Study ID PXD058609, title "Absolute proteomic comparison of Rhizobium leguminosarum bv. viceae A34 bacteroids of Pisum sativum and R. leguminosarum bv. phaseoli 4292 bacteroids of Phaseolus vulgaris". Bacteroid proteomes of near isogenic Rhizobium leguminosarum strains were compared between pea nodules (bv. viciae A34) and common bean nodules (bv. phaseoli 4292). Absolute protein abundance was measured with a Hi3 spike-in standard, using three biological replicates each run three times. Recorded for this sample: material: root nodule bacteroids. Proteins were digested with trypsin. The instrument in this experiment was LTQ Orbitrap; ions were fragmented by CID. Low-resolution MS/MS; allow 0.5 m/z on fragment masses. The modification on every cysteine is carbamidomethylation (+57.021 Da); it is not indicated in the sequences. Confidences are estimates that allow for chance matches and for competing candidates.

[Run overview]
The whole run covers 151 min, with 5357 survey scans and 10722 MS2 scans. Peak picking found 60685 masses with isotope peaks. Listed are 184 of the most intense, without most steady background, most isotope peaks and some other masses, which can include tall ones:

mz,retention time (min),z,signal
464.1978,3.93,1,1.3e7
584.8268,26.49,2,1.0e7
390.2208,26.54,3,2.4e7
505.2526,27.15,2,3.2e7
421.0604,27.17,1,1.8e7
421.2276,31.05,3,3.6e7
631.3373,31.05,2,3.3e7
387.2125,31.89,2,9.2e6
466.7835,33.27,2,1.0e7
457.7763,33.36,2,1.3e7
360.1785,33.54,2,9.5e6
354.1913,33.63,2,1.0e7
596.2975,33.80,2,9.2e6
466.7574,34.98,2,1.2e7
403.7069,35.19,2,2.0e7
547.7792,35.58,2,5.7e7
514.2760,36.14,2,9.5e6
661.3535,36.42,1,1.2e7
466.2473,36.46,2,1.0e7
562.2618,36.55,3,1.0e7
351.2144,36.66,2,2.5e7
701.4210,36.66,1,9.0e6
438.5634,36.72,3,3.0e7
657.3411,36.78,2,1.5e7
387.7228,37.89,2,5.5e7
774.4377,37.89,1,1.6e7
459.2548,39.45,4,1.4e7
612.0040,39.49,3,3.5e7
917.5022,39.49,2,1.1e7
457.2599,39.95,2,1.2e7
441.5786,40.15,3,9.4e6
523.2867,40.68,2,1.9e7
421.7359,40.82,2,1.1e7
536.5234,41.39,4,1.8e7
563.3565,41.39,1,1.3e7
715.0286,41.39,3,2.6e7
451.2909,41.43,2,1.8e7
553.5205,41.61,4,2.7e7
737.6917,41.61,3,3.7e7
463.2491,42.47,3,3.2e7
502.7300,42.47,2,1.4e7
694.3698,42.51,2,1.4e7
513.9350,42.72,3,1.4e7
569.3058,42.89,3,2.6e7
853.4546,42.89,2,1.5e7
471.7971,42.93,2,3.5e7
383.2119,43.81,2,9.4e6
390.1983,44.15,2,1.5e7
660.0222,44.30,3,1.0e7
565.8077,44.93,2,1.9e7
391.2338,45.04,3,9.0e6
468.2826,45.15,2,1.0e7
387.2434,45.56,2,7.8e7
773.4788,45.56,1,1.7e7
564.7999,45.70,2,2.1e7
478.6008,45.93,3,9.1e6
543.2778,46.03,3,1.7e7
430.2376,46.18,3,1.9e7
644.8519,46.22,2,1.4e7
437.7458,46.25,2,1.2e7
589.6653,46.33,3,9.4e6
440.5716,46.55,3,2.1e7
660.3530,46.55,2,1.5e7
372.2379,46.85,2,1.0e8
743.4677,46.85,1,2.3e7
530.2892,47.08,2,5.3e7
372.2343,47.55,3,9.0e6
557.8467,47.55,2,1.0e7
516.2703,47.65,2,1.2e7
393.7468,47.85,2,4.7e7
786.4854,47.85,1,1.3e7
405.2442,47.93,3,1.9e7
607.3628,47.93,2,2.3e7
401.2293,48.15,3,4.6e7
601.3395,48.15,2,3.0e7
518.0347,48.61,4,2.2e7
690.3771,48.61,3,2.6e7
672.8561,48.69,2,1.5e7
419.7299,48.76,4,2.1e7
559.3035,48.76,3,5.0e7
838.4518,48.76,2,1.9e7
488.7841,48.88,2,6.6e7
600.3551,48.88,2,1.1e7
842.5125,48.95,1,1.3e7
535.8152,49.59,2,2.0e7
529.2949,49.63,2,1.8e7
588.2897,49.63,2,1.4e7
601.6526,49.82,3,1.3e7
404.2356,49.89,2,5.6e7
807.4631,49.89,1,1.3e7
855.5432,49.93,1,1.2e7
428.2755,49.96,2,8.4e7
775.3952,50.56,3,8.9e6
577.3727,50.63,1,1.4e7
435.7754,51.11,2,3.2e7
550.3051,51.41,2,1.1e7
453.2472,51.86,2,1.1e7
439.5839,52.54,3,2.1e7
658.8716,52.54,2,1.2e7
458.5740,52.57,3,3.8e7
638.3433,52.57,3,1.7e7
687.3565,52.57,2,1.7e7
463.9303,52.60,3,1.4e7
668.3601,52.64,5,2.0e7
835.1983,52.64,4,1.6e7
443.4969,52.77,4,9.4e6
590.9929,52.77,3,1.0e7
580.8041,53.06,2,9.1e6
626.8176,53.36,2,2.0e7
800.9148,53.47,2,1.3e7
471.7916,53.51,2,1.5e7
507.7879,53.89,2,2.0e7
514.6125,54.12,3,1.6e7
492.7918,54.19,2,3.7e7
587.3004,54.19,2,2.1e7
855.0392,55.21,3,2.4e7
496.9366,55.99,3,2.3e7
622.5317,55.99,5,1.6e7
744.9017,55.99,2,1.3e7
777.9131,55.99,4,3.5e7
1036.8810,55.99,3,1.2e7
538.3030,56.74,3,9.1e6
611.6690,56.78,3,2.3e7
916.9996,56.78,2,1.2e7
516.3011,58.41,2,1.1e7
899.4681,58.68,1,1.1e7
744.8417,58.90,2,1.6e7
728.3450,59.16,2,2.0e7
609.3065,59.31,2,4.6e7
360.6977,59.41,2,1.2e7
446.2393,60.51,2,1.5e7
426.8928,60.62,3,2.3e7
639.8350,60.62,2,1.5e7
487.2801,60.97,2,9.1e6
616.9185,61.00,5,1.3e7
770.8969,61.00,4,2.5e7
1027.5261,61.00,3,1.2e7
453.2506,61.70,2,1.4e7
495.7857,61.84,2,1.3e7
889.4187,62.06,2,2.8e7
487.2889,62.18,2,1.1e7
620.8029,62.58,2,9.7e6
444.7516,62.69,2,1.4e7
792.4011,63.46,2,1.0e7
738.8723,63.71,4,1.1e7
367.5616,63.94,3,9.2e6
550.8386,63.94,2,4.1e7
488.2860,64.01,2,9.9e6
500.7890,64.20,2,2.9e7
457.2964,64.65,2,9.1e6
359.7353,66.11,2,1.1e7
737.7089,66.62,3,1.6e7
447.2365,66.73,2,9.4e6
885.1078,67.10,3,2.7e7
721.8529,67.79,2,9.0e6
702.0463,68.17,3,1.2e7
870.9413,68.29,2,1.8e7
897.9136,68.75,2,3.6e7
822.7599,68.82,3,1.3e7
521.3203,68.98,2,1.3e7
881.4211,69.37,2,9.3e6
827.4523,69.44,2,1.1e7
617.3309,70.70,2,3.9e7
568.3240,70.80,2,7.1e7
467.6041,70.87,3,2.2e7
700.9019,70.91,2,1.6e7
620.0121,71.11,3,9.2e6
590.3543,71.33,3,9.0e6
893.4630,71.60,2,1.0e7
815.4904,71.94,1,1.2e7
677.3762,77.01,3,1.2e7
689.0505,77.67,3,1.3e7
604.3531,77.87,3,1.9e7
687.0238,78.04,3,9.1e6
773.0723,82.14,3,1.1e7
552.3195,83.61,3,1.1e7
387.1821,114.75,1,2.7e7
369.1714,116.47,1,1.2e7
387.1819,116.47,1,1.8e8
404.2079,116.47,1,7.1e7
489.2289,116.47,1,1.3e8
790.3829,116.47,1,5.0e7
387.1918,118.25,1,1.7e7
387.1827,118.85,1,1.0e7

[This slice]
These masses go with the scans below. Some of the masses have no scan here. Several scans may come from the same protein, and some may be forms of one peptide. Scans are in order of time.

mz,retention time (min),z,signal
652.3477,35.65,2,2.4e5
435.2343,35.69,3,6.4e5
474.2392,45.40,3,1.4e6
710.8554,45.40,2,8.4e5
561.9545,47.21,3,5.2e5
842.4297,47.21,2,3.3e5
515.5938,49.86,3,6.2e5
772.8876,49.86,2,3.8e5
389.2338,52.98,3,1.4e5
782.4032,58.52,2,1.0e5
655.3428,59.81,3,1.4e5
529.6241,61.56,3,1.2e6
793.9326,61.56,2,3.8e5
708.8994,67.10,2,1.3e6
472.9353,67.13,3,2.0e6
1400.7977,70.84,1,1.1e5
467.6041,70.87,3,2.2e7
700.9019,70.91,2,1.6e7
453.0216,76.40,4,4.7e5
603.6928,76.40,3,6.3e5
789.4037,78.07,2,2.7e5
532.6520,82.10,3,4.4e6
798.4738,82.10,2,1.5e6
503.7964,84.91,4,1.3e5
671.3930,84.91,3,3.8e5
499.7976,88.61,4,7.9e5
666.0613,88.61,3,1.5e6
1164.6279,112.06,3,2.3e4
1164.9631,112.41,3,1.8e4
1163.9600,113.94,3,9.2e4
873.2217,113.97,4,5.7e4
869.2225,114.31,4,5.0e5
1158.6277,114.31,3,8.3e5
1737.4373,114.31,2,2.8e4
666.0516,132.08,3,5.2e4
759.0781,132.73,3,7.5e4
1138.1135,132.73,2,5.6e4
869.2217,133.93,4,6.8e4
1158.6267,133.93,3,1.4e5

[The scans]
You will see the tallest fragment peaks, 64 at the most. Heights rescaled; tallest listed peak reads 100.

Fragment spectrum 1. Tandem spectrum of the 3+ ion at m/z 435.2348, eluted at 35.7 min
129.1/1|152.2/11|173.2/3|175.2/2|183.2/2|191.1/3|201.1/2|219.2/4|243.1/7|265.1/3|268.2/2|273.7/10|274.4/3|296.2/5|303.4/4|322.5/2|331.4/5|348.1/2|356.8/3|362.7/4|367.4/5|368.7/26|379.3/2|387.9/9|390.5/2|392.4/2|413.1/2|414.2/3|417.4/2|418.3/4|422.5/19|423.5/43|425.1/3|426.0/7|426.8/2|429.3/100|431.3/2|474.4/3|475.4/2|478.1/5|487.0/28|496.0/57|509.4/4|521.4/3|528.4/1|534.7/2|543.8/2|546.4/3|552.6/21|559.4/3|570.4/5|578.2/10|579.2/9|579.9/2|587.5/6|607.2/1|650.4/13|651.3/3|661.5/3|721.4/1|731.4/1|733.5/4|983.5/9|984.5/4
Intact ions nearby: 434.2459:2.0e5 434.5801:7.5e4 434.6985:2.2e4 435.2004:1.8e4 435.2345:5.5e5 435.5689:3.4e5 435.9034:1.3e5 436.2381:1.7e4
Possible peptides: {"EALESLDKDRK": "99%"}
Protein: Glutamine synthetase (BA011_07155, A0A1B1C725)
Peak identities:
152.2 y2^2
173.2 a2
201.1 b2
273.7 y4^2
296.2 b3-H2O
303.4 y2
331.4 y5^2
368.7 y9^3
387.9 y6^2
418.3 y3
422.5 y7-H2O^2
429.3 precursor-H2O^3
431.3 y7^2
487.0 y8-H2O^2
496.0 y8^2
546.4 y4
552.6 y9^2
661.5 y5
983.5 b9-H2O
984.5 b9-H2O iso1

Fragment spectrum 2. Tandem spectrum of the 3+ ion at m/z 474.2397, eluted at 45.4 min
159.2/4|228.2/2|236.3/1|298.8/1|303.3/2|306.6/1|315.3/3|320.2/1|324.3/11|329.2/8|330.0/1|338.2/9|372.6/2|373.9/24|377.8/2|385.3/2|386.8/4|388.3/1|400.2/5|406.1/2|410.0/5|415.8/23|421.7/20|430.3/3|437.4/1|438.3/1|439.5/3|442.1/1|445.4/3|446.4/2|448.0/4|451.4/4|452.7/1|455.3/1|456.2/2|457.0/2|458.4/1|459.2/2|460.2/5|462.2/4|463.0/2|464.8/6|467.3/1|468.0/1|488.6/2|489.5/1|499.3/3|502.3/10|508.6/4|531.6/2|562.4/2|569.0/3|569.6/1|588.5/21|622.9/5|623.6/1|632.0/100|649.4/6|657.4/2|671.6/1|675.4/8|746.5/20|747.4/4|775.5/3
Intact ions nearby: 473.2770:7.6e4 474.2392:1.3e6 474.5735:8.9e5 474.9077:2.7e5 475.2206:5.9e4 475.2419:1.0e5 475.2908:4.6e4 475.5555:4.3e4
Possible peptides: {"SASCRIPFGSNPK": "99%"}
Protein: Glutamine synthetase (BA011_07155, A0A1B1C725)
Peak identities:
159.2 b2
228.2 b3-H2O
338.2 b6^2
373.9 y7^2
415.8 y11-H2O^3
421.7 y11^3 or y8-H2O^2
430.3 y8^2
460.2 b8^2
502.3 y5
508.6 y9^2
588.5 y10^2
632.0 y11^2
649.4 y6
675.4 b6
746.5 y7
747.4 y7 iso1

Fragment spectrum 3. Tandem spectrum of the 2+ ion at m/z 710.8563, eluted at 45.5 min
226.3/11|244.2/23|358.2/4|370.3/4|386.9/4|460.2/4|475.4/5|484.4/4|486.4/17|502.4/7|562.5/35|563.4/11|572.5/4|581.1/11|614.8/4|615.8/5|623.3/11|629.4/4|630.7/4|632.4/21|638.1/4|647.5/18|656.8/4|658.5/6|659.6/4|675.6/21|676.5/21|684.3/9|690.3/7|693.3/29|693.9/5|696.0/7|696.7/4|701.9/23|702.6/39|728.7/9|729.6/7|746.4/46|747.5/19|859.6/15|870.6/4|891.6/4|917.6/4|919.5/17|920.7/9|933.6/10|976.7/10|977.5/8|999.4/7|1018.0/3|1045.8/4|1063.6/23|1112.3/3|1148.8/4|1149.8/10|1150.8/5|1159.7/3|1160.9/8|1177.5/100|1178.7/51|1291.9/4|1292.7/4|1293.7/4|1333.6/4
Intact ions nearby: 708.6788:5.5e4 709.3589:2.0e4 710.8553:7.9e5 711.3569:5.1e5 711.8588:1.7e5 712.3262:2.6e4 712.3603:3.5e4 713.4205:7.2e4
The same neutral mass as scan 2, at another charge and at about the same time. Shared peaks include that scan's b6, y5 and y7.
Possible peptides: {"SASCRIPFGSNPK": "99%"}
Protein: Glutamine synthetase (BA011_07155, A0A1B1C725)
Peak identities:
226.3 y2-H2O
244.2 y2
358.2 y3
484.4 y5-H2O
502.4 y5
562.5 b5
563.4 b5 iso1
647.5 a6
675.6 b6
701.9 precursor-H2O^2
746.4 y7
747.5 y7 iso1
859.6 y8
891.6 a8
919.5 b8
976.7 b9
1063.6 b10
1159.7 b11-H2O
1177.5 b11
1178.7 b11 iso1
1333.6 y12

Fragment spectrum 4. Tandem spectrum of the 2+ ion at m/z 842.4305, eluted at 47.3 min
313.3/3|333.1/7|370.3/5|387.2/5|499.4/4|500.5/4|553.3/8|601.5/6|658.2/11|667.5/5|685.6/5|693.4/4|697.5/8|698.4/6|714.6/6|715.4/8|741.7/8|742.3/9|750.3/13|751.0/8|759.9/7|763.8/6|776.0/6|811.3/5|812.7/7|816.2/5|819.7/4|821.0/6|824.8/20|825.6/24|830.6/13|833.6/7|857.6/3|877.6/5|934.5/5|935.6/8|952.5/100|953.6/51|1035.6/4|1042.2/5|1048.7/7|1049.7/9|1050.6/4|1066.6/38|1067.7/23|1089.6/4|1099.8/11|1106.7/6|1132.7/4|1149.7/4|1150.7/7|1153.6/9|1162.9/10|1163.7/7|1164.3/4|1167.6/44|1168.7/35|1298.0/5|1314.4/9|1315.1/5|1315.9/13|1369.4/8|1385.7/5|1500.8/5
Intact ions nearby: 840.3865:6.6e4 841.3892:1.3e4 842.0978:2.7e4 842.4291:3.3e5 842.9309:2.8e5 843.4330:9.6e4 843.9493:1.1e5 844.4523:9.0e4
Possible peptides: {"AINAFTNPSTNSYKR": "85%", "ALNAFTNPSTNSYKR": "15%"}
The sequence fits with Ile and with Leu.
Protein: Glutamine synthetase (BA011_07155, A0A1B1C725)
Peak identities for the leading candidate:
370.3 b4
553.3 y4
658.2 y11^2
667.5 y5
693.4 y12^2
715.4 b7-NH3
750.3 y13^2 or y6-H2O
833.6 precursor-H2O^2
934.5 y8-H2O
952.5 y8
953.6 y8 iso1
1048.7 y9-H2O
1066.6 y9
1067.7 y9 iso1
1149.7 y10-H2O
1167.6 y10
1168.7 y10 iso1
1385.7 y12

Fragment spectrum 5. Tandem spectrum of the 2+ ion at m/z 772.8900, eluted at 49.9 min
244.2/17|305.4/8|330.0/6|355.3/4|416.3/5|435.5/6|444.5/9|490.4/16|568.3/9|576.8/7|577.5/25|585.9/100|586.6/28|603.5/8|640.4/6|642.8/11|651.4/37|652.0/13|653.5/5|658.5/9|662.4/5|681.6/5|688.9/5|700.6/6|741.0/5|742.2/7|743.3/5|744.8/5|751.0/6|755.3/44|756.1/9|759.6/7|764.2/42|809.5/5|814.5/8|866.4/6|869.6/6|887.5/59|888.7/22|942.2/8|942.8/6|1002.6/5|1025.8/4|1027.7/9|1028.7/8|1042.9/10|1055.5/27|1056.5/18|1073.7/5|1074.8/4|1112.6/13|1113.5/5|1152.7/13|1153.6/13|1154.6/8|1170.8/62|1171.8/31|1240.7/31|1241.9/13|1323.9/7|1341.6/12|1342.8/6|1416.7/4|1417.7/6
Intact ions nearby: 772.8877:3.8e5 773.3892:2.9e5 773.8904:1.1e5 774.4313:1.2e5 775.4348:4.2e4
Possible peptides: {"GWMPADRQIGQTGK": "99%"}
Protein: Electron transfer flavoprotein alpha subunit (GGE66_006462, A0A7X0DW51)
Peak identities:
244.2 b2
305.4 y3
416.3 y4-NH3
444.5 y8^2
490.4 y5
585.9 y11^2
603.5 y6
640.4 b6-H2O
651.4 y12^2
658.5 b6
764.2 precursor-H2O^2
814.5 b7
869.6 y8-H2O
887.5 y8
888.7 y8 iso1
1002.6 y9
1055.5 b9
1056.5 b9 iso1
1073.7 y10
1112.6 b10
1113.5 b10 iso1
1152.7 y11-H2O
1153.6 y11-NH3
1154.6 y11-NH3 iso1
1170.8 y11
1171.8 y11 iso1
1240.7 b11
1241.9 b11 iso1
1341.6 b12

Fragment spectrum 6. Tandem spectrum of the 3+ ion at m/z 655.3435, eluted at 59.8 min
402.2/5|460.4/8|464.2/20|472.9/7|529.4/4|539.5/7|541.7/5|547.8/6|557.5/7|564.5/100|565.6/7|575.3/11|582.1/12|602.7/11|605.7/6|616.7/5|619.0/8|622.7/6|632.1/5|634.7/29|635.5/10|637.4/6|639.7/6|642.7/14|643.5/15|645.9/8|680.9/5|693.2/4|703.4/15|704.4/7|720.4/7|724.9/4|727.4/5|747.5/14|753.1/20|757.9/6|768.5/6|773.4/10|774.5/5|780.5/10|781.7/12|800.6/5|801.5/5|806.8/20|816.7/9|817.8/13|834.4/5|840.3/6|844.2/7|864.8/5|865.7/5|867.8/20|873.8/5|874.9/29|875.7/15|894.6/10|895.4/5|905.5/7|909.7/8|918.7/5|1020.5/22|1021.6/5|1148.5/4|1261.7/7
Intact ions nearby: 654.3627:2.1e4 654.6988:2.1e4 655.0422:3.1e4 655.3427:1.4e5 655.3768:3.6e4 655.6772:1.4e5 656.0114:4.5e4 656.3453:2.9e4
Possible peptides: {"ASDVRAFSADQLKDELAK": "70%", "ASDVRGFTADQLKDELAK": "30%"}
Another sequence also explains some of the peaks.
Protein: Large ribosomal subunit protein uL29 (rpmC, A0A179BXA9), if the peptide is right
Peak identities for the leading candidate:
460.4 y4
464.2 b13^3
529.4 b5
564.5 y15^3
575.3 y5
703.4 y6
704.4 y6 iso1
747.5 b7
753.1 b14^2
816.7 y7
817.8 b15^2
834.4 b8
894.6 y16-H2O^2
905.5 b9
909.7 b17^2
1020.5 b10
1021.6 b10 iso1
1148.5 b11
1261.7 b12

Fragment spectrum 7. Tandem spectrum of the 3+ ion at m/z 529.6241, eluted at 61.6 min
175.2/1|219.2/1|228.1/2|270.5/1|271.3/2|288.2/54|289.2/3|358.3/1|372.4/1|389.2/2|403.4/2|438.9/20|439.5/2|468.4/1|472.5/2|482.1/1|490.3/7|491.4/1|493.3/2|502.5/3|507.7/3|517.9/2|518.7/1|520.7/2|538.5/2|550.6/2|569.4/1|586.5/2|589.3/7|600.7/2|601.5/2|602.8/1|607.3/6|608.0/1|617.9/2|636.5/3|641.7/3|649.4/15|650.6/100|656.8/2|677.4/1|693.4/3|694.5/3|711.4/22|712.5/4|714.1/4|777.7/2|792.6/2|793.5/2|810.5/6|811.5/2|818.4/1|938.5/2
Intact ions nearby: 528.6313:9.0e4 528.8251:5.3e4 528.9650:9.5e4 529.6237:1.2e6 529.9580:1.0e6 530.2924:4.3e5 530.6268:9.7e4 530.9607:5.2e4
Possible peptides: {"(pyro)-QIKENDVKFVDLR": "99%"}
Protein: Glutamine synthetase (BA011_07155, A0A1B1C725)
Peak identities:
271.3 y2-NH3
288.2 y2
389.2 y6^2
403.4 y3
438.9 y7^2
649.4 y5
650.6 b11^2
693.4 b6-H2O
711.4 b6
712.5 b6 iso1
793.5 b7-NH3
810.5 b7
811.5 b7 iso1
938.5 b8

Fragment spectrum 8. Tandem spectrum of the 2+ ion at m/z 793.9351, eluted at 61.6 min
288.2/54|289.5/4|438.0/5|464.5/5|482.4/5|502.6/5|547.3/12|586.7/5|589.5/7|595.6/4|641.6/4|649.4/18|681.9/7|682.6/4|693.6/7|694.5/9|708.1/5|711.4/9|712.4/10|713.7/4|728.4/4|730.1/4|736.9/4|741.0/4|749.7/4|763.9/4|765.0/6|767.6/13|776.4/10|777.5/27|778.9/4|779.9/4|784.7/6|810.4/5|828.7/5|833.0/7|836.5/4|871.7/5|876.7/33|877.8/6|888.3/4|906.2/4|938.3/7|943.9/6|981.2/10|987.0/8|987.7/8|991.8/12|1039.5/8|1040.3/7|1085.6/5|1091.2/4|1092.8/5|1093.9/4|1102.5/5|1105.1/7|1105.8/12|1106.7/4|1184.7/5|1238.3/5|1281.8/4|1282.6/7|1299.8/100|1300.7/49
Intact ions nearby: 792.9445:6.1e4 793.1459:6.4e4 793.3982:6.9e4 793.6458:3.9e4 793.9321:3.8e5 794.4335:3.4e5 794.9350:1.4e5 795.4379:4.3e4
Same neutral mass as scan 7, at another charge and at about the same time. Recurring here: scan 7's b6, b7, y2 and y5.
Possible peptides: {"(pyro)-QIKENDVKFVDLR": "99%"}
Protein: Glutamine synthetase (BA011_07155, A0A1B1C725)
Peak identities:
288.2 y2
482.4 b4
649.4 y5
681.9 y11^2
694.5 b6-NH3
711.4 b6
777.5 y6
810.4 b7
876.7 y7
877.8 y7 iso1
991.8 y8
1085.6 b9
1105.8 y9
1106.7 y9 iso1
1184.7 b10
1281.8 b11-H2O
1282.6 b11-NH3
1299.8 b11
1300.7 b11 iso1

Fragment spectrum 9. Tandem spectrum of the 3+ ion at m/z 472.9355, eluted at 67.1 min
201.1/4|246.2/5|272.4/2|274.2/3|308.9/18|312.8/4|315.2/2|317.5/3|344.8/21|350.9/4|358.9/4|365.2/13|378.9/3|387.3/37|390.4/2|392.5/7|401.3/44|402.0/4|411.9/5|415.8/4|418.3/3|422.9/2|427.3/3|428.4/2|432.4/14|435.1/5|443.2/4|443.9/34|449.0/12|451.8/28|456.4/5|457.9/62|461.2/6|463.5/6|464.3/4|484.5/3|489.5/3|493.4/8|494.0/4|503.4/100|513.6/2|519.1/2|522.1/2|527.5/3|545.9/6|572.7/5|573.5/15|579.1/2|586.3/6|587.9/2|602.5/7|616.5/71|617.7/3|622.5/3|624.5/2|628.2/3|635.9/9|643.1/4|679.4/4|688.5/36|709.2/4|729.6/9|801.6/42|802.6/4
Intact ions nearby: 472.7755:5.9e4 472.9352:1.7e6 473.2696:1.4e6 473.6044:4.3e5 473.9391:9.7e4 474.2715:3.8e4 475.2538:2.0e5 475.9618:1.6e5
Possible peptides: {"M(ox)LRGVDILADAVK": "99%"}
Protein: Chaperonin GroEL (groEL, P34939)
Peak identities:
246.2 y2
308.9 y6^2
344.8 b6^2
365.2 y7^2
401.3 b7^2
422.9 y8^2
432.4 y4
449.0 b8-H2O^2
456.4 b4-H2O
457.9 b8^2
493.4 b9^2
503.4 y5
573.5 b5
579.1 y11^2
616.5 y6
617.7 y6 iso1
688.5 b6
729.6 y7
801.6 b7
802.6 b7 iso1

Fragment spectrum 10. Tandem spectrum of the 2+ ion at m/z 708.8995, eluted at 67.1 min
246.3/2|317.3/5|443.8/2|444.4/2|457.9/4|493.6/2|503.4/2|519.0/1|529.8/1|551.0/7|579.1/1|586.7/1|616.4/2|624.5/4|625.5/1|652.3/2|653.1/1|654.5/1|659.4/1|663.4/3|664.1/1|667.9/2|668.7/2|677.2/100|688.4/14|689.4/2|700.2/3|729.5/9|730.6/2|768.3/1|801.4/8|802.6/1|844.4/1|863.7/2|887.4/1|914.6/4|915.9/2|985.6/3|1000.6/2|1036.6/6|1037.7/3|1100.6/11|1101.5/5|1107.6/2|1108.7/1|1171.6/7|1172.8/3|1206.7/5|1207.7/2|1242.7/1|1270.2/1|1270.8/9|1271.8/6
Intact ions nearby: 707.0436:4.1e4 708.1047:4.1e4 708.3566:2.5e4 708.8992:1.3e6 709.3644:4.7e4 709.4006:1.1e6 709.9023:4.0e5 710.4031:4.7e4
Same neutral mass as scan 9, at another charge and at about the same time. Shared peaks include scan 9's b6, b7, b8^2 and y7.
Possible peptides: {"M(ox)LRGVDILADAVK": "99%"}
Protein: Chaperonin GroEL (groEL, P34939)
Peak identities:
317.3 y3
457.9 b8^2
551.0 b10^2
688.4 b6
689.4 b6 iso1
700.2 precursor-H2O^2
729.5 y7
730.6 y7 iso1
801.4 b7
802.6 b7 iso1
914.6 b8
985.6 b9
1000.6 y10
1100.6 b10
1101.5 b10 iso1
1171.6 b11
1172.8 b11 iso1
1270.8 b12
1271.8 b12 iso1

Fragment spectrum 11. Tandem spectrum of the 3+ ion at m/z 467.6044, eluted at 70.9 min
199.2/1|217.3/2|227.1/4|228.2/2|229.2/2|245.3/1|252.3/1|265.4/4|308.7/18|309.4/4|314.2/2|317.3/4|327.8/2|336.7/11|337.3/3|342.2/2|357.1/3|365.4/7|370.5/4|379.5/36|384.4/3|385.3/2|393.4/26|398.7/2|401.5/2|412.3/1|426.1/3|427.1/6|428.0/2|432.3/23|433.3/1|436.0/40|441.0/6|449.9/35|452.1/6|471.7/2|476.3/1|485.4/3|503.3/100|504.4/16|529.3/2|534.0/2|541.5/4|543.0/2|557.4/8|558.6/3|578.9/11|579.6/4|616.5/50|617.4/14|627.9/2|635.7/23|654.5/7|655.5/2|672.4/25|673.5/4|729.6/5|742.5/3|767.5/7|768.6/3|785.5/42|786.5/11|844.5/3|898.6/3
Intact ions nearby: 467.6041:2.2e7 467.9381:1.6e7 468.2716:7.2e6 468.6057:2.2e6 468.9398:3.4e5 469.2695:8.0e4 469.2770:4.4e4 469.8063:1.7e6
Relative to scan 10, the neutral mass is about 15.99 Da lighter. The peaks in common include that scan's y3 and y7. Moved by the same mass, divided by the ion's charge: that scan's b6 to 672.4, b7 to 785.5, b8 to 898.6, b8^2 to 449.9, b10^2 to 543.0.
Possible peptides: {"MLRGVDILADAVK": "99%"}
Protein: Chaperonin GroEL (groEL, P34939)
Peak identities:
308.7 y6^2
317.3 y3
336.7 b6^2
365.4 y7^2
393.4 b7^2
432.3 y4
433.3 y4 iso1
449.9 b8^2
503.3 y5
504.4 y5 iso1
543.0 b10^2
557.4 b5
558.6 b5 iso1
616.5 y6
617.4 y6 iso1
627.9 b12^2
635.7 y12^2
672.4 b6
673.5 b6 iso1
729.6 y7
767.5 b7-H2O
768.6 b7-H2O iso1
785.5 b7
786.5 b7 iso1
844.5 y8
898.6 b8

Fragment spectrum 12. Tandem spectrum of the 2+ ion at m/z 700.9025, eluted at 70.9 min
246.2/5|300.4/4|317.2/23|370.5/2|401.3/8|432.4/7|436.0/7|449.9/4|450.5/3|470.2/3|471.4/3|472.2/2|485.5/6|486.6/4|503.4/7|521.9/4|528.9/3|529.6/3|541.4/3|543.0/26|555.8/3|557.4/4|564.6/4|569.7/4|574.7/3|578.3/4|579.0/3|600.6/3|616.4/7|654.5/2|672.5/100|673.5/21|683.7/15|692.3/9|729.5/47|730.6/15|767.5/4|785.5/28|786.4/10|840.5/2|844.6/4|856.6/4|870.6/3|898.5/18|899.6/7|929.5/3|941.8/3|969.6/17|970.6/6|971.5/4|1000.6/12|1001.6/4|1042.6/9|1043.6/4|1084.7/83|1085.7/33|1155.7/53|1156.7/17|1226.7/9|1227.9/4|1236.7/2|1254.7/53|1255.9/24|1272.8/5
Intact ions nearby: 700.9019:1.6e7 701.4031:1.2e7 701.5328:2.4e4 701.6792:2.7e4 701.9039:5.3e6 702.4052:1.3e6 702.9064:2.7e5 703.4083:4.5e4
Same neutral mass as scan 11, at another charge and at about the same time. Recurring here: that scan's b8, b10^2, y3, y4, y5, y6, y7 and y8.
Possible peptides: {"MLRGVDILADAVK": "99%"}
Protein: Chaperonin GroEL (groEL, P34939)
Peak identities:
246.2 y2
317.2 y3
401.3 b3
432.4 y4
503.4 y5
543.0 b10^2
557.4 b5
616.4 y6
654.5 b6-H2O
672.5 b6
673.5 b6 iso1
692.3 precursor-H2O^2
729.5 y7
730.6 y7 iso1
767.5 b7-H2O
785.5 b7
786.4 b7 iso1
844.6 y8
870.6 a8
898.5 b8
899.6 b8 iso1
969.6 b9
970.6 b9 iso1
1000.6 y10
1001.6 y10 iso1
1084.7 b10
1085.7 b10 iso1
1155.7 b11
1156.7 y11
1226.7 a12
1236.7 b12-H2O
1254.7 b12
1255.9 b12 iso1

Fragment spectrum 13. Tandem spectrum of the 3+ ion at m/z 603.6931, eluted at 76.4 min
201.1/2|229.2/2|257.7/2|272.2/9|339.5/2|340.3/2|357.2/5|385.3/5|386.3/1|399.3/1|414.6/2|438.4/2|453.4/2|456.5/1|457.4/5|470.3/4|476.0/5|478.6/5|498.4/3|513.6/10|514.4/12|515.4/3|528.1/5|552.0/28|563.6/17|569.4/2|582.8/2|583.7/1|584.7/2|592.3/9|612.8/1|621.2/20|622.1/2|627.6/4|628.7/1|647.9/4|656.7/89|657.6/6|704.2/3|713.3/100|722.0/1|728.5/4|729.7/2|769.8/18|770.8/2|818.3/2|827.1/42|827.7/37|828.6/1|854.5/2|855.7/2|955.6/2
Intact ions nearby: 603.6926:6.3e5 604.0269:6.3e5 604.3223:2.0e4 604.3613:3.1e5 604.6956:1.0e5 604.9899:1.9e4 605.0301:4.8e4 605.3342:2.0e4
Possible peptides: {"GVDILADAVKVTLGPKGR": "99%"}
Protein: Chaperonin GroEL (groEL, P34939)
Peak identities:
229.2 y4^2
272.2 b3
385.3 b4
386.3 b4 iso1
438.4 y13^3
457.4 y4
478.6 y9^2
498.4 b5
513.6 y15^3
514.4 y5
515.4 y5 iso1
528.1 y10^2
552.0 y16^3
563.6 y11^2
592.3 b12^2
621.2 y12^2
627.6 y6
628.7 y6 iso1
656.7 y13^2
704.2 y14-H2O^2
713.3 y14^2
728.5 y7
729.7 y7 iso1
769.8 y15^2
827.1 y16^2
827.7 y8
828.6 y8 iso1
854.5 b9

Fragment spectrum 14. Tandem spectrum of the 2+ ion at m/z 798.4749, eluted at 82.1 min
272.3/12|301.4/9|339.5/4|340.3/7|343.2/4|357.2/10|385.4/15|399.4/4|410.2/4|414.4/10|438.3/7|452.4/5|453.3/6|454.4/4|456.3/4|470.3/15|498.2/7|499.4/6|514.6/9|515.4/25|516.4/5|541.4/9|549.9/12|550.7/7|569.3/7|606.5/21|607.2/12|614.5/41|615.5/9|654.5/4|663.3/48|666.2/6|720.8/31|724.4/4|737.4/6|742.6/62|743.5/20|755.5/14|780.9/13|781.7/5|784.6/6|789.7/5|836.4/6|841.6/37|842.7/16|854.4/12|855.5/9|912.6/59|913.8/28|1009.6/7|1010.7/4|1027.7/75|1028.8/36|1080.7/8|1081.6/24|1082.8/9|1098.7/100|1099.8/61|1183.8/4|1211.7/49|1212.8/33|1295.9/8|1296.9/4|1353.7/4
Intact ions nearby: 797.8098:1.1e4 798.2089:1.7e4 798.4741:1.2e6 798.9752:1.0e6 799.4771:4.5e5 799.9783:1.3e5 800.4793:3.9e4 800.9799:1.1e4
Relative to scan 13, this peptide measures about 213.12 Da lighter. Recurring here: scan 13's b3, b4 and b9. Moved by the same mass, divided by the ion's charge: that scan's y5 to 301.4 (y3 here), y6 to 414.4 (y4 here), y7 to 515.4 (y5 here), y8 to 614.5 (y6 here), y12^2 to 514.6 (y10^2 here).
Possible peptides: {"GVDILADAVKVTLGPK": "99%"}
Protein: Chaperonin GroEL (groEL, P34939)
Peak identities:
272.3 b3
301.4 y3
385.4 b4
414.4 y4
470.3 a5
514.6 y10^2
515.4 y5
516.4 y5 iso1
549.9 y11^2
569.3 b6
606.5 y12^2
614.5 y6
615.5 y6 iso1
663.3 y13^2
720.8 y14^2
737.4 b8-H2O
742.6 y7
743.5 y7 iso1
755.5 b8
789.7 precursor-H2O^2
841.6 y8
842.7 y8 iso1
854.4 b9
912.6 y9
913.8 y9 iso1
1009.6 y10-H2O
1027.7 y10
1028.8 y10 iso1
1080.7 y11-H2O
1081.6 b11
1082.8 b11 iso1
1098.7 y11
1099.8 y11 iso1
1211.7 y12
1212.8 y12 iso1
1295.9 b13
1296.9 b13 iso1

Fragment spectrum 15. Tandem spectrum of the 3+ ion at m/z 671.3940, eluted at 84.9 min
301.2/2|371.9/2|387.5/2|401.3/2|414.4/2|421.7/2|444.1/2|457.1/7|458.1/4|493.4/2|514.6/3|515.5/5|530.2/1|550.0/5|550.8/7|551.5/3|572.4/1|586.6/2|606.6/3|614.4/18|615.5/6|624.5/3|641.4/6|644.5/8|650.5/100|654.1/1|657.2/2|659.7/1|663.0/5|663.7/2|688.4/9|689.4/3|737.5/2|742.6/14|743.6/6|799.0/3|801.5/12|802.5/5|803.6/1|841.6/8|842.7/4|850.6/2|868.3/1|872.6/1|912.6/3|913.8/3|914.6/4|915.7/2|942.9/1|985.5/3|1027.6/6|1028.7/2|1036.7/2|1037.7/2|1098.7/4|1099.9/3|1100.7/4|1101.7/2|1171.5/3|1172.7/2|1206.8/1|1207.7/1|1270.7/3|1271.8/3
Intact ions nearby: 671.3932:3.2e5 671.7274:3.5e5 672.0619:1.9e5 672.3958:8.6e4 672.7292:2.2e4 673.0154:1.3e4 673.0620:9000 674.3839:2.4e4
Relative to scan 9, the neutral mass is about 595.38 Da heavier. Shared peaks include that scan's b6 and b7. Moved by the same mass, divided by the ion's charge: that scan's y2 to 841.6 (y8 here), y4 to 1027.6 (y10 here), y5 to 1098.7 (y11 here), y6^2 to 606.6 (y12^2 here), y7^2 to 663.0 (y13^2 here).
Possible peptides: {"M(ox)LRGVDILADAVKVTLGPK": "99%"}
Protein: Chaperonin GroEL (groEL, P34939)
Peak identities:
301.2 y3
515.5 y5
550.0 y11^2
550.8 b10^2
606.6 y12^2
614.4 y6
615.5 y6 iso1
663.0 y13^2
688.4 b6
689.4 b6 iso1
742.6 y7
743.6 y7 iso1
801.5 b7
802.5 b7 iso1
841.6 y8
842.7 y8 iso1
912.6 y9
914.6 b8
915.7 b8 iso1
985.5 b9
1027.6 y10
1028.7 y10 iso1
1098.7 y11
1100.7 b10
1101.7 b10 iso1
1171.5 b11
1172.7 b11 iso1
1270.7 b12
1271.8 b12 iso1

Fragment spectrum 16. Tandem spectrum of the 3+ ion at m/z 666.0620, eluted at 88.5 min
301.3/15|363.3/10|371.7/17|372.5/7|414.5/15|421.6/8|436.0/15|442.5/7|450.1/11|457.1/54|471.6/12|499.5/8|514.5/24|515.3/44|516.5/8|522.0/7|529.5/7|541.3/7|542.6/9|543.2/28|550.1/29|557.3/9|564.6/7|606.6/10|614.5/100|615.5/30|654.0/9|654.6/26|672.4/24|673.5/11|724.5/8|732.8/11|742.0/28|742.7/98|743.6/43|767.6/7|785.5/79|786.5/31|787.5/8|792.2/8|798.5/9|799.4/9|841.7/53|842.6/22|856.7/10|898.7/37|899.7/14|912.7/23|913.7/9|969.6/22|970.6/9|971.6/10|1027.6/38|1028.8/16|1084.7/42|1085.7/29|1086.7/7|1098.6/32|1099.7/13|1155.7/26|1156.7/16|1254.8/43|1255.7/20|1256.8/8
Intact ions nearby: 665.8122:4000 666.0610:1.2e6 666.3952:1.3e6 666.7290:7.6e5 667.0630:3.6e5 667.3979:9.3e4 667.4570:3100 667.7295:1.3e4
Compared with scan 15, this peptide measures about 16.00 Da lighter. Shared peaks include scan 15's y6, y7, y8, y9, y10, y11, y11^2 and y12^2. Shifted by that mass: scan 15's b6 to 672.4, b7 to 785.5, b8 to 898.7, b9 to 969.6, b10 to 1084.7.
Possible peptides: {"MLRGVDILADAVKVTLGPK": "99%"}
Protein: Chaperonin GroEL (groEL, P34939)
Peak identities:
301.3 y3
414.5 y4
421.6 y8^2
442.5 y13^3
450.1 b8^2
457.1 y9^2
514.5 y10^2
515.3 y5
516.5 y5 iso1
529.5 a5
543.2 b10^2
550.1 y11^2
557.3 b5
606.6 y12^2
614.5 y6
615.5 y6 iso1
654.0 y13-H2O^2
672.4 b6
673.5 b6 iso1
724.5 y7-H2O
742.7 y7
743.6 y7 iso1
767.6 b7-H2O
785.5 b7
786.5 b7 iso1
792.2 b15^2
798.5 y16^2
841.7 y8
842.6 y8 iso1
898.7 b8
899.7 b8 iso1
912.7 y9
913.7 y9 iso1
969.6 b9
970.6 b9 iso1
1027.6 y10
1028.8 y10 iso1
1084.7 b10
1085.7 b10 iso1
1098.6 y11
1099.7 y11 iso1
1155.7 b11
1156.7 b11 iso1
1254.8 b12
1255.7 b12 iso1

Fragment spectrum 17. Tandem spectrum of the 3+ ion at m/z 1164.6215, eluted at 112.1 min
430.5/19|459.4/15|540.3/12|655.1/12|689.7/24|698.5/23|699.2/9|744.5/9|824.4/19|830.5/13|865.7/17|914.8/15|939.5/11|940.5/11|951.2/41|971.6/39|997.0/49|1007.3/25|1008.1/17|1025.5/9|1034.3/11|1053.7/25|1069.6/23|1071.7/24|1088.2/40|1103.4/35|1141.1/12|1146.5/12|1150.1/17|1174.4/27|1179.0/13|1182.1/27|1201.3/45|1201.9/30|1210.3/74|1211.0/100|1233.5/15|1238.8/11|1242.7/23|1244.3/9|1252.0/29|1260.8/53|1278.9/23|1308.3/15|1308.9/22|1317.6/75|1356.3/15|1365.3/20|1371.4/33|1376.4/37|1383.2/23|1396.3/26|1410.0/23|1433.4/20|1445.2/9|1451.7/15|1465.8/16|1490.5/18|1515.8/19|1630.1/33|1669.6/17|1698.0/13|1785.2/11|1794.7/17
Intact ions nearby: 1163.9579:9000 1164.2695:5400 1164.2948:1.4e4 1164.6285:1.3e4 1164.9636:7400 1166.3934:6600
Possible peptides: {"AMLEDIAILTGGTVISEDLGIKLESVTLDM(ox)LGR with an M+2 precursor": "90%"}
Protein: a variant or close relative of Chaperonin GroEL (groEL, P34939)
Peak identities:
689.7 y12^2
744.5 b7
997.0 y18^2
1007.3 y9
1071.7 b10
1182.1 y22^2
1201.3 y23-H2O^2
1210.3 y23^2
1260.8 y24^2
1308.3 y25-H2O^2
1317.6 y25^2
1433.4 b28-H2O^2
1465.8 y28^2
1630.1 b31^2

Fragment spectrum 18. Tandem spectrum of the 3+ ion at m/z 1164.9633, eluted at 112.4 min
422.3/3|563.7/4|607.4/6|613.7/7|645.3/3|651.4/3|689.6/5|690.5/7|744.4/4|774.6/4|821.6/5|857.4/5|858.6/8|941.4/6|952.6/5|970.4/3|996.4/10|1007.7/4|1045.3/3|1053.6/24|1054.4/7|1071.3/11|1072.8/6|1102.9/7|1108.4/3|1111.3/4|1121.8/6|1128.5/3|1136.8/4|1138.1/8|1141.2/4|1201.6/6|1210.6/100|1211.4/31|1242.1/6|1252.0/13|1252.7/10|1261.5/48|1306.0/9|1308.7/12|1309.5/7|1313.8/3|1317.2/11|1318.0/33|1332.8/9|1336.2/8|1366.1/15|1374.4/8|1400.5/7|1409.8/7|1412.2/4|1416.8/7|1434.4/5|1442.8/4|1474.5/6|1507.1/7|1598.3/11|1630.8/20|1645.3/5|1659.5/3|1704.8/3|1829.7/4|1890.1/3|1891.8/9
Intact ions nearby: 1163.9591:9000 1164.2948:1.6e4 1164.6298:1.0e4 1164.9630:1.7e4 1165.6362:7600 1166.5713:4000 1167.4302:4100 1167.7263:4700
Possible peptides: {"AMLEDIAILTGGTVISEDLGIKLESVTLDM(ox)LGR with an M+3 precursor": "90%"}
Protein: a variant or close relative of Chaperonin GroEL (groEL, P34939)
Peak identities:
607.4 y5
645.3 a6
744.4 b7
774.6 y14^2
821.6 y7
857.4 b8
970.4 b9
996.4 y18^2
1007.7 y9
1071.3 b10
1102.9 y20^2
1128.5 b11
1210.6 y23^2
1242.1 b24^2
1252.0 y24-H2O^2 or y24-NH3^2
1317.2 y25^2
1829.7 b18

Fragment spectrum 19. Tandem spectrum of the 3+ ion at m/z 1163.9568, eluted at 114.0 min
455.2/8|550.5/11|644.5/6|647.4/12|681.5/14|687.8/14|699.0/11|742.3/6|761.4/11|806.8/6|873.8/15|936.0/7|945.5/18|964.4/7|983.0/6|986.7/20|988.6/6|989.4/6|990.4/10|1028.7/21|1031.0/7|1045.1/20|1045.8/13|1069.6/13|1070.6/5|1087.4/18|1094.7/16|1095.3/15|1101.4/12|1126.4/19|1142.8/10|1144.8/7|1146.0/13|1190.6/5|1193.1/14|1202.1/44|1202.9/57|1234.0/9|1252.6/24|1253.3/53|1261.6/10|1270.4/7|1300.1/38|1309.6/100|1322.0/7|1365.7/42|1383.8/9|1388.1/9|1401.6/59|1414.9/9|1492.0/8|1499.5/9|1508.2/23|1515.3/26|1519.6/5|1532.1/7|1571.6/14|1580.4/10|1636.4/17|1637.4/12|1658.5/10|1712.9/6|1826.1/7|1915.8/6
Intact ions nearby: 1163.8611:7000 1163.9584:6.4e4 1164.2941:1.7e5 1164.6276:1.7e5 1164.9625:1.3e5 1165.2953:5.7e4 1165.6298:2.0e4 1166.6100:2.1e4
Possible peptides: {"AM(ox)LEDIAILTGGTVISEDLGIKLESVTLDMLGR": "90%"}
Protein: a variant or close relative of Chaperonin GroEL (groEL, P34939)
Peak identities:
681.5 y12^2
986.7 b9
988.6 y18^2
1045.1 y19^2
1069.6 b10-H2O
1070.6 b10-H2O iso1
1094.7 y20^2
1144.8 b11
1202.1 y23^2
1234.0 y11
1252.6 y24^2
1309.6 y25^2
1365.7 y26^2
1383.8 b14-H2O
1401.6 y27^2
1508.2 b29^2
1532.1 y14
1636.4 y31^2
1658.5 b32^2
1712.9 b17-H2O

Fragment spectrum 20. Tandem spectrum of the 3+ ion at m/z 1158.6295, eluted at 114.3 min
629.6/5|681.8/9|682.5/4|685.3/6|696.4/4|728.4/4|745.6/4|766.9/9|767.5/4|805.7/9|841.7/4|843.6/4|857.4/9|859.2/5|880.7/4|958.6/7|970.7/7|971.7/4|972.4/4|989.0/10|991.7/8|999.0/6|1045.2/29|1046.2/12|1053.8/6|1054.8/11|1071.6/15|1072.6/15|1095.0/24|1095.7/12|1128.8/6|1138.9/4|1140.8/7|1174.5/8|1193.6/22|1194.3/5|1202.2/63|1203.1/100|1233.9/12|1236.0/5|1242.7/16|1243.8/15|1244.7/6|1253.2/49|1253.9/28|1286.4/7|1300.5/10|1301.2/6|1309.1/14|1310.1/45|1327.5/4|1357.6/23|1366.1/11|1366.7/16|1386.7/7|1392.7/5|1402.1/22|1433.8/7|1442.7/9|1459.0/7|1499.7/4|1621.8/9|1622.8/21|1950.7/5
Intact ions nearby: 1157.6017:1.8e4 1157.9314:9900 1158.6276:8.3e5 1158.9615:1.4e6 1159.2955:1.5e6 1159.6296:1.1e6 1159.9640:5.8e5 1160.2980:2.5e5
Relative to scan 19, this peptide measures about 15.98 Da lighter. Recurring here: that scan's y12^2, y18^2, y19^2, y20^2, y23^2, y25^2 and y26^2. Moved by the same mass, divided by the ion's charge: that scan's b9 to 970.7, b29^2 to 1499.7.
Possible peptides: {"AMLEDIAILTGGTVISEDLGIKLESVTLDMLGR": "99%"}
Protein: a variant or close relative of Chaperonin GroEL (groEL, P34939)
Peak identities:
681.8 y12^2
766.9 y14^2
857.4 b8
880.7 y16^2
970.7 b9
971.7 b9 iso1
989.0 y18^2
1045.2 y19^2
1071.6 b10
1095.0 y20^2
1193.6 y23-H2O^2 or y23-NH3^2
1202.2 y23^2
1233.9 y11 or b24-NH3^2
1300.5 y25-H2O^2
1309.1 y25^2
1366.1 y26^2
1442.7 b28^2
1499.7 b29^2
1621.8 b31^2

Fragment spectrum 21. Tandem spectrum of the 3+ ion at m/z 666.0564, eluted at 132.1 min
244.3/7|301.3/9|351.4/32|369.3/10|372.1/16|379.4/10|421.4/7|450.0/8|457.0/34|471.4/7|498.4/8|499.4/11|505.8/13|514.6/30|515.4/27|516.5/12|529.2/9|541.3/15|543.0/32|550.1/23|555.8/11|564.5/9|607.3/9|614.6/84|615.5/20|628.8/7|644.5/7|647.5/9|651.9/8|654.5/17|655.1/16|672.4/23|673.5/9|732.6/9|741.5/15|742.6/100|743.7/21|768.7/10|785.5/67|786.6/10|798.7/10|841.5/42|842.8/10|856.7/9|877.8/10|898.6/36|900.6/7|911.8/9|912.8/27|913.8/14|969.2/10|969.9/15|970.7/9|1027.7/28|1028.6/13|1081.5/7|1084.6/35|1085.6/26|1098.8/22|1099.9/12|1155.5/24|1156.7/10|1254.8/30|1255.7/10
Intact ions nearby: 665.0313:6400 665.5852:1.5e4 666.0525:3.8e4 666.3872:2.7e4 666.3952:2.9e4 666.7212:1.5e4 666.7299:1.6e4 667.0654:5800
Same precursor as scan 16, but 44 min later. The peaks in common include that scan's y8^2, y9, y9^2, y10, y10^2, y11, y11^2 and y16^2.
Possible peptides: {"MLRGVDILADAVKVTLGPK": "90%"}
Protein: Chaperonin GroEL (groEL, P34939)
Peak identities:
244.3 y2
301.3 y3
421.4 y8^2
450.0 b8^2
457.0 y9^2
498.4 y5-NH3
514.6 y10^2
515.4 y5
516.5 y5 iso1
543.0 b10^2
550.1 y11^2
614.6 y6
615.5 y6 iso1
644.5 a6
672.4 b6
673.5 b6 iso1
732.6 b14-H2O^2
741.5 b14^2
742.6 y7
743.7 y7 iso1
785.5 b7
786.6 b7 iso1
798.7 y16^2
841.5 y8
898.6 b8
912.8 y9
913.8 y9 iso1
1027.7 y10
1028.6 y10 iso1
1084.6 b10
1085.6 b10 iso1
1098.8 y11
1099.9 y11 iso1
1254.8 b12
1255.7 b12 iso1

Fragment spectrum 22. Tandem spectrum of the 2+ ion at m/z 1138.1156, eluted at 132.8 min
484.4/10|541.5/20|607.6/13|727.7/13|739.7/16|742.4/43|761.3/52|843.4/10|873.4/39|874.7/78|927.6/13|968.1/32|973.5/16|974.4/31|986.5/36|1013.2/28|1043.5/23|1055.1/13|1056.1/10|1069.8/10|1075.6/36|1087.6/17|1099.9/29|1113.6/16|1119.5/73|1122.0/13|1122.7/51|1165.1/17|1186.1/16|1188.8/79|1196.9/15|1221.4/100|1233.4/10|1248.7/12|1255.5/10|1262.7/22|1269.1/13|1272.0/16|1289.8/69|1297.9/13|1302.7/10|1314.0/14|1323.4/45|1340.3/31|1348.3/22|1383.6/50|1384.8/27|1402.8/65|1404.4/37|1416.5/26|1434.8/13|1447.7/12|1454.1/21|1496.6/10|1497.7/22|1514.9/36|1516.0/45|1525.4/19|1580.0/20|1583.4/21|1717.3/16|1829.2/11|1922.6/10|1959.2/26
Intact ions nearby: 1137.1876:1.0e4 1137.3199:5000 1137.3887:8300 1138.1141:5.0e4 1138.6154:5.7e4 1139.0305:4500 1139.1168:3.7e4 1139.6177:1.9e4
Possible peptides: {"AM(ox)LEDIAILTGGTVISEDLGIK": "90%"}
Protein: a variant or close relative of Chaperonin GroEL (groEL, P34939)
Peak identities:
742.4 b7-H2O
761.3 y7
873.4 b8
874.7 y8
973.5 y9
986.5 b9
1069.8 b10-H2O
1087.6 b10
1188.8 y12
1289.8 y13
1302.7 b13
1402.8 y14
1514.9 b15
1516.0 y15
1959.2 b19

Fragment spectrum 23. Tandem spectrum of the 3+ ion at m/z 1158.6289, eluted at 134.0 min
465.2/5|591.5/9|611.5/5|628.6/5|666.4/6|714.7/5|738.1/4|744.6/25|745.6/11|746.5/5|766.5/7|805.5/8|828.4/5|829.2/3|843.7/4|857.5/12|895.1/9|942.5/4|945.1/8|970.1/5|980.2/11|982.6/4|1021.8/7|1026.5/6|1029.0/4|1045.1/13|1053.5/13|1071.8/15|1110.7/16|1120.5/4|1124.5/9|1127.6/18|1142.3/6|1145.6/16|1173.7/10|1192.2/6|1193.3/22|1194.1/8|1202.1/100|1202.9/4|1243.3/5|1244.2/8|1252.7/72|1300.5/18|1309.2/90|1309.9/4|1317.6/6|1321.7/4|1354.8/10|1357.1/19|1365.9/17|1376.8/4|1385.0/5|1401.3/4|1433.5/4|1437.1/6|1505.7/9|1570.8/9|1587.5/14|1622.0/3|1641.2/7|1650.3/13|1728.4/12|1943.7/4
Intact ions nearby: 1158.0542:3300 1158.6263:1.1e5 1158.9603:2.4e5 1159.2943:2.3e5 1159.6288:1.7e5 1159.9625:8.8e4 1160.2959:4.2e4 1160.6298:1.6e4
Same precursor as scan 20, but 20 min later. The peaks in common include scan 20's b8, b10, b31^2, y14^2, y19^2, y23^2, y25^2 and y26^2.
Possible peptides: {"AMLEDIAILTGGTVISEDLGIKLESVTLDMLGR": "99%"}
Protein: a variant or close relative of Chaperonin GroEL (groEL, P34939)
Peak identities:
591.5 y5
738.1 y13^2
744.6 b7
745.6 b7 iso1
766.5 y14^2
805.5 y7
857.5 b8
945.1 y17^2
1045.1 y19^2
1071.8 b10
1110.7 b11-H2O
1145.6 y21^2
1173.7 y22^2
1193.3 y23-H2O^2
1202.1 y23^2
1252.7 y24^2
1300.5 y25-H2O^2
1309.2 y25^2
1357.1 y26-H2O^2
1365.9 y26^2
1433.5 b28-H2O^2
1622.0 b31^2

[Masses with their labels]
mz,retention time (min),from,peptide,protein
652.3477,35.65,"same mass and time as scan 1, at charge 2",EALESLDKDRK,Glutamine synthetase (A0A1B1C725)
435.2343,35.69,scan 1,EALESLDKDRK,Glutamine synthetase (A0A1B1C725)
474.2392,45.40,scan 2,SASCRIPFGSNPK,Glutamine synthetase (A0A1B1C725)
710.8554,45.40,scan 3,SASCRIPFGSNPK,Glutamine synthetase (A0A1B1C725)
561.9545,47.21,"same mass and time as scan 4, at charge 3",AINAFTNPSTNSYKR,Glutamine synthetase (A0A1B1C725)
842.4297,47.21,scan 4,AINAFTNPSTNSYKR,Glutamine synthetase (A0A1B1C725)
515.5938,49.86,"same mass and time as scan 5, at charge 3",GWMPADRQIGQTGK,Electron transfer flavoprotein alpha subunit (A0A7X0DW51)
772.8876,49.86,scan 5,GWMPADRQIGQTGK,Electron transfer flavoprotein alpha subunit (A0A7X0DW51)
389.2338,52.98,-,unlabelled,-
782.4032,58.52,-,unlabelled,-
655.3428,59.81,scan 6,ASDVRAFSADQLKDELAK (uncertain),"rpmC, if the peptide is right"
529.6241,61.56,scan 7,(pyro)-QIKENDVKFVDLR,Glutamine synthetase (A0A1B1C725)
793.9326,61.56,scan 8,(pyro)-QIKENDVKFVDLR,Glutamine synthetase (A0A1B1C725)
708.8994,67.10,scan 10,M(ox)LRGVDILADAVK,groEL
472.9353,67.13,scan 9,M(ox)LRGVDILADAVK,groEL
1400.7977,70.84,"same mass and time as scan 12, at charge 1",MLRGVDILADAVK,groEL
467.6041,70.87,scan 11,MLRGVDILADAVK,groEL
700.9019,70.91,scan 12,MLRGVDILADAVK,groEL
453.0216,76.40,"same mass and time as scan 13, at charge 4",GVDILADAVKVTLGPKGR,groEL
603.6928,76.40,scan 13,GVDILADAVKVTLGPKGR,groEL
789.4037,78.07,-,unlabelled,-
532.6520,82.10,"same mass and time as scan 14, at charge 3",GVDILADAVKVTLGPK,groEL
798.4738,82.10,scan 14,GVDILADAVKVTLGPK,groEL
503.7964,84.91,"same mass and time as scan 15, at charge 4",M(ox)LRGVDILADAVKVTLGPK,groEL
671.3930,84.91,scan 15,M(ox)LRGVDILADAVKVTLGPK,groEL
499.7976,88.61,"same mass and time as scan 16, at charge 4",MLRGVDILADAVKVTLGPK,groEL
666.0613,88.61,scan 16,MLRGVDILADAVKVTLGPK,groEL
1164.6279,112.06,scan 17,AMLEDIAILTGGTVISEDLGIKLESVTLDM(ox)LGR with an M+2 precursor,a variant or close relative of groEL
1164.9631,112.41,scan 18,AMLEDIAILTGGTVISEDLGIKLESVTLDM(ox)LGR with an M+3 precursor,a variant or close relative of groEL
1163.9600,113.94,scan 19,AM(ox)LEDIAILTGGTVISEDLGIKLESVTLDMLGR,a variant or close relative of groEL
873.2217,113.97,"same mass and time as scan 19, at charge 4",AM(ox)LEDIAILTGGTVISEDLGIKLESVTLDMLGR,a variant or close relative of groEL
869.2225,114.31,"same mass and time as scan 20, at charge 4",AMLEDIAILTGGTVISEDLGIKLESVTLDMLGR,a variant or close relative of groEL
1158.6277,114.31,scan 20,AMLEDIAILTGGTVISEDLGIKLESVTLDMLGR,a variant or close relative of groEL
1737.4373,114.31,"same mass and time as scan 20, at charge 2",AMLEDIAILTGGTVISEDLGIKLESVTLDMLGR,a variant or close relative of groEL
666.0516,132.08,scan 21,MLRGVDILADAVKVTLGPK,groEL
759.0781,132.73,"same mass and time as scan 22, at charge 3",AM(ox)LEDIAILTGGTVISEDLGIK,a variant or close relative of groEL
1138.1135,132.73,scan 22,AM(ox)LEDIAILTGGTVISEDLGIK,a variant or close relative of groEL
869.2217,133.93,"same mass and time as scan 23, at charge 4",AMLEDIAILTGGTVISEDLGIKLESVTLDMLGR,a variant or close relative of groEL
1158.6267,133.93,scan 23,AMLEDIAILTGGTVISEDLGIKLESVTLDMLGR,a variant or close relative of groEL

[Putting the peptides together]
- Scans 1, 2, 3, 4, 7 and 8: 4 peptides of Glutamine synthetase (BA011_07155, A0A1B1C725). These scans cover residues 10-22, 308-322, 341-353 and 417-427 of its 469 residues.
- Scans 9, 10, 11, 12, 13, 14, 15, 16, 17, 18, 19, 20, 21, 22 and 23: 6 peptides of Chaperonin GroEL (groEL, P34939) or of its close relatives.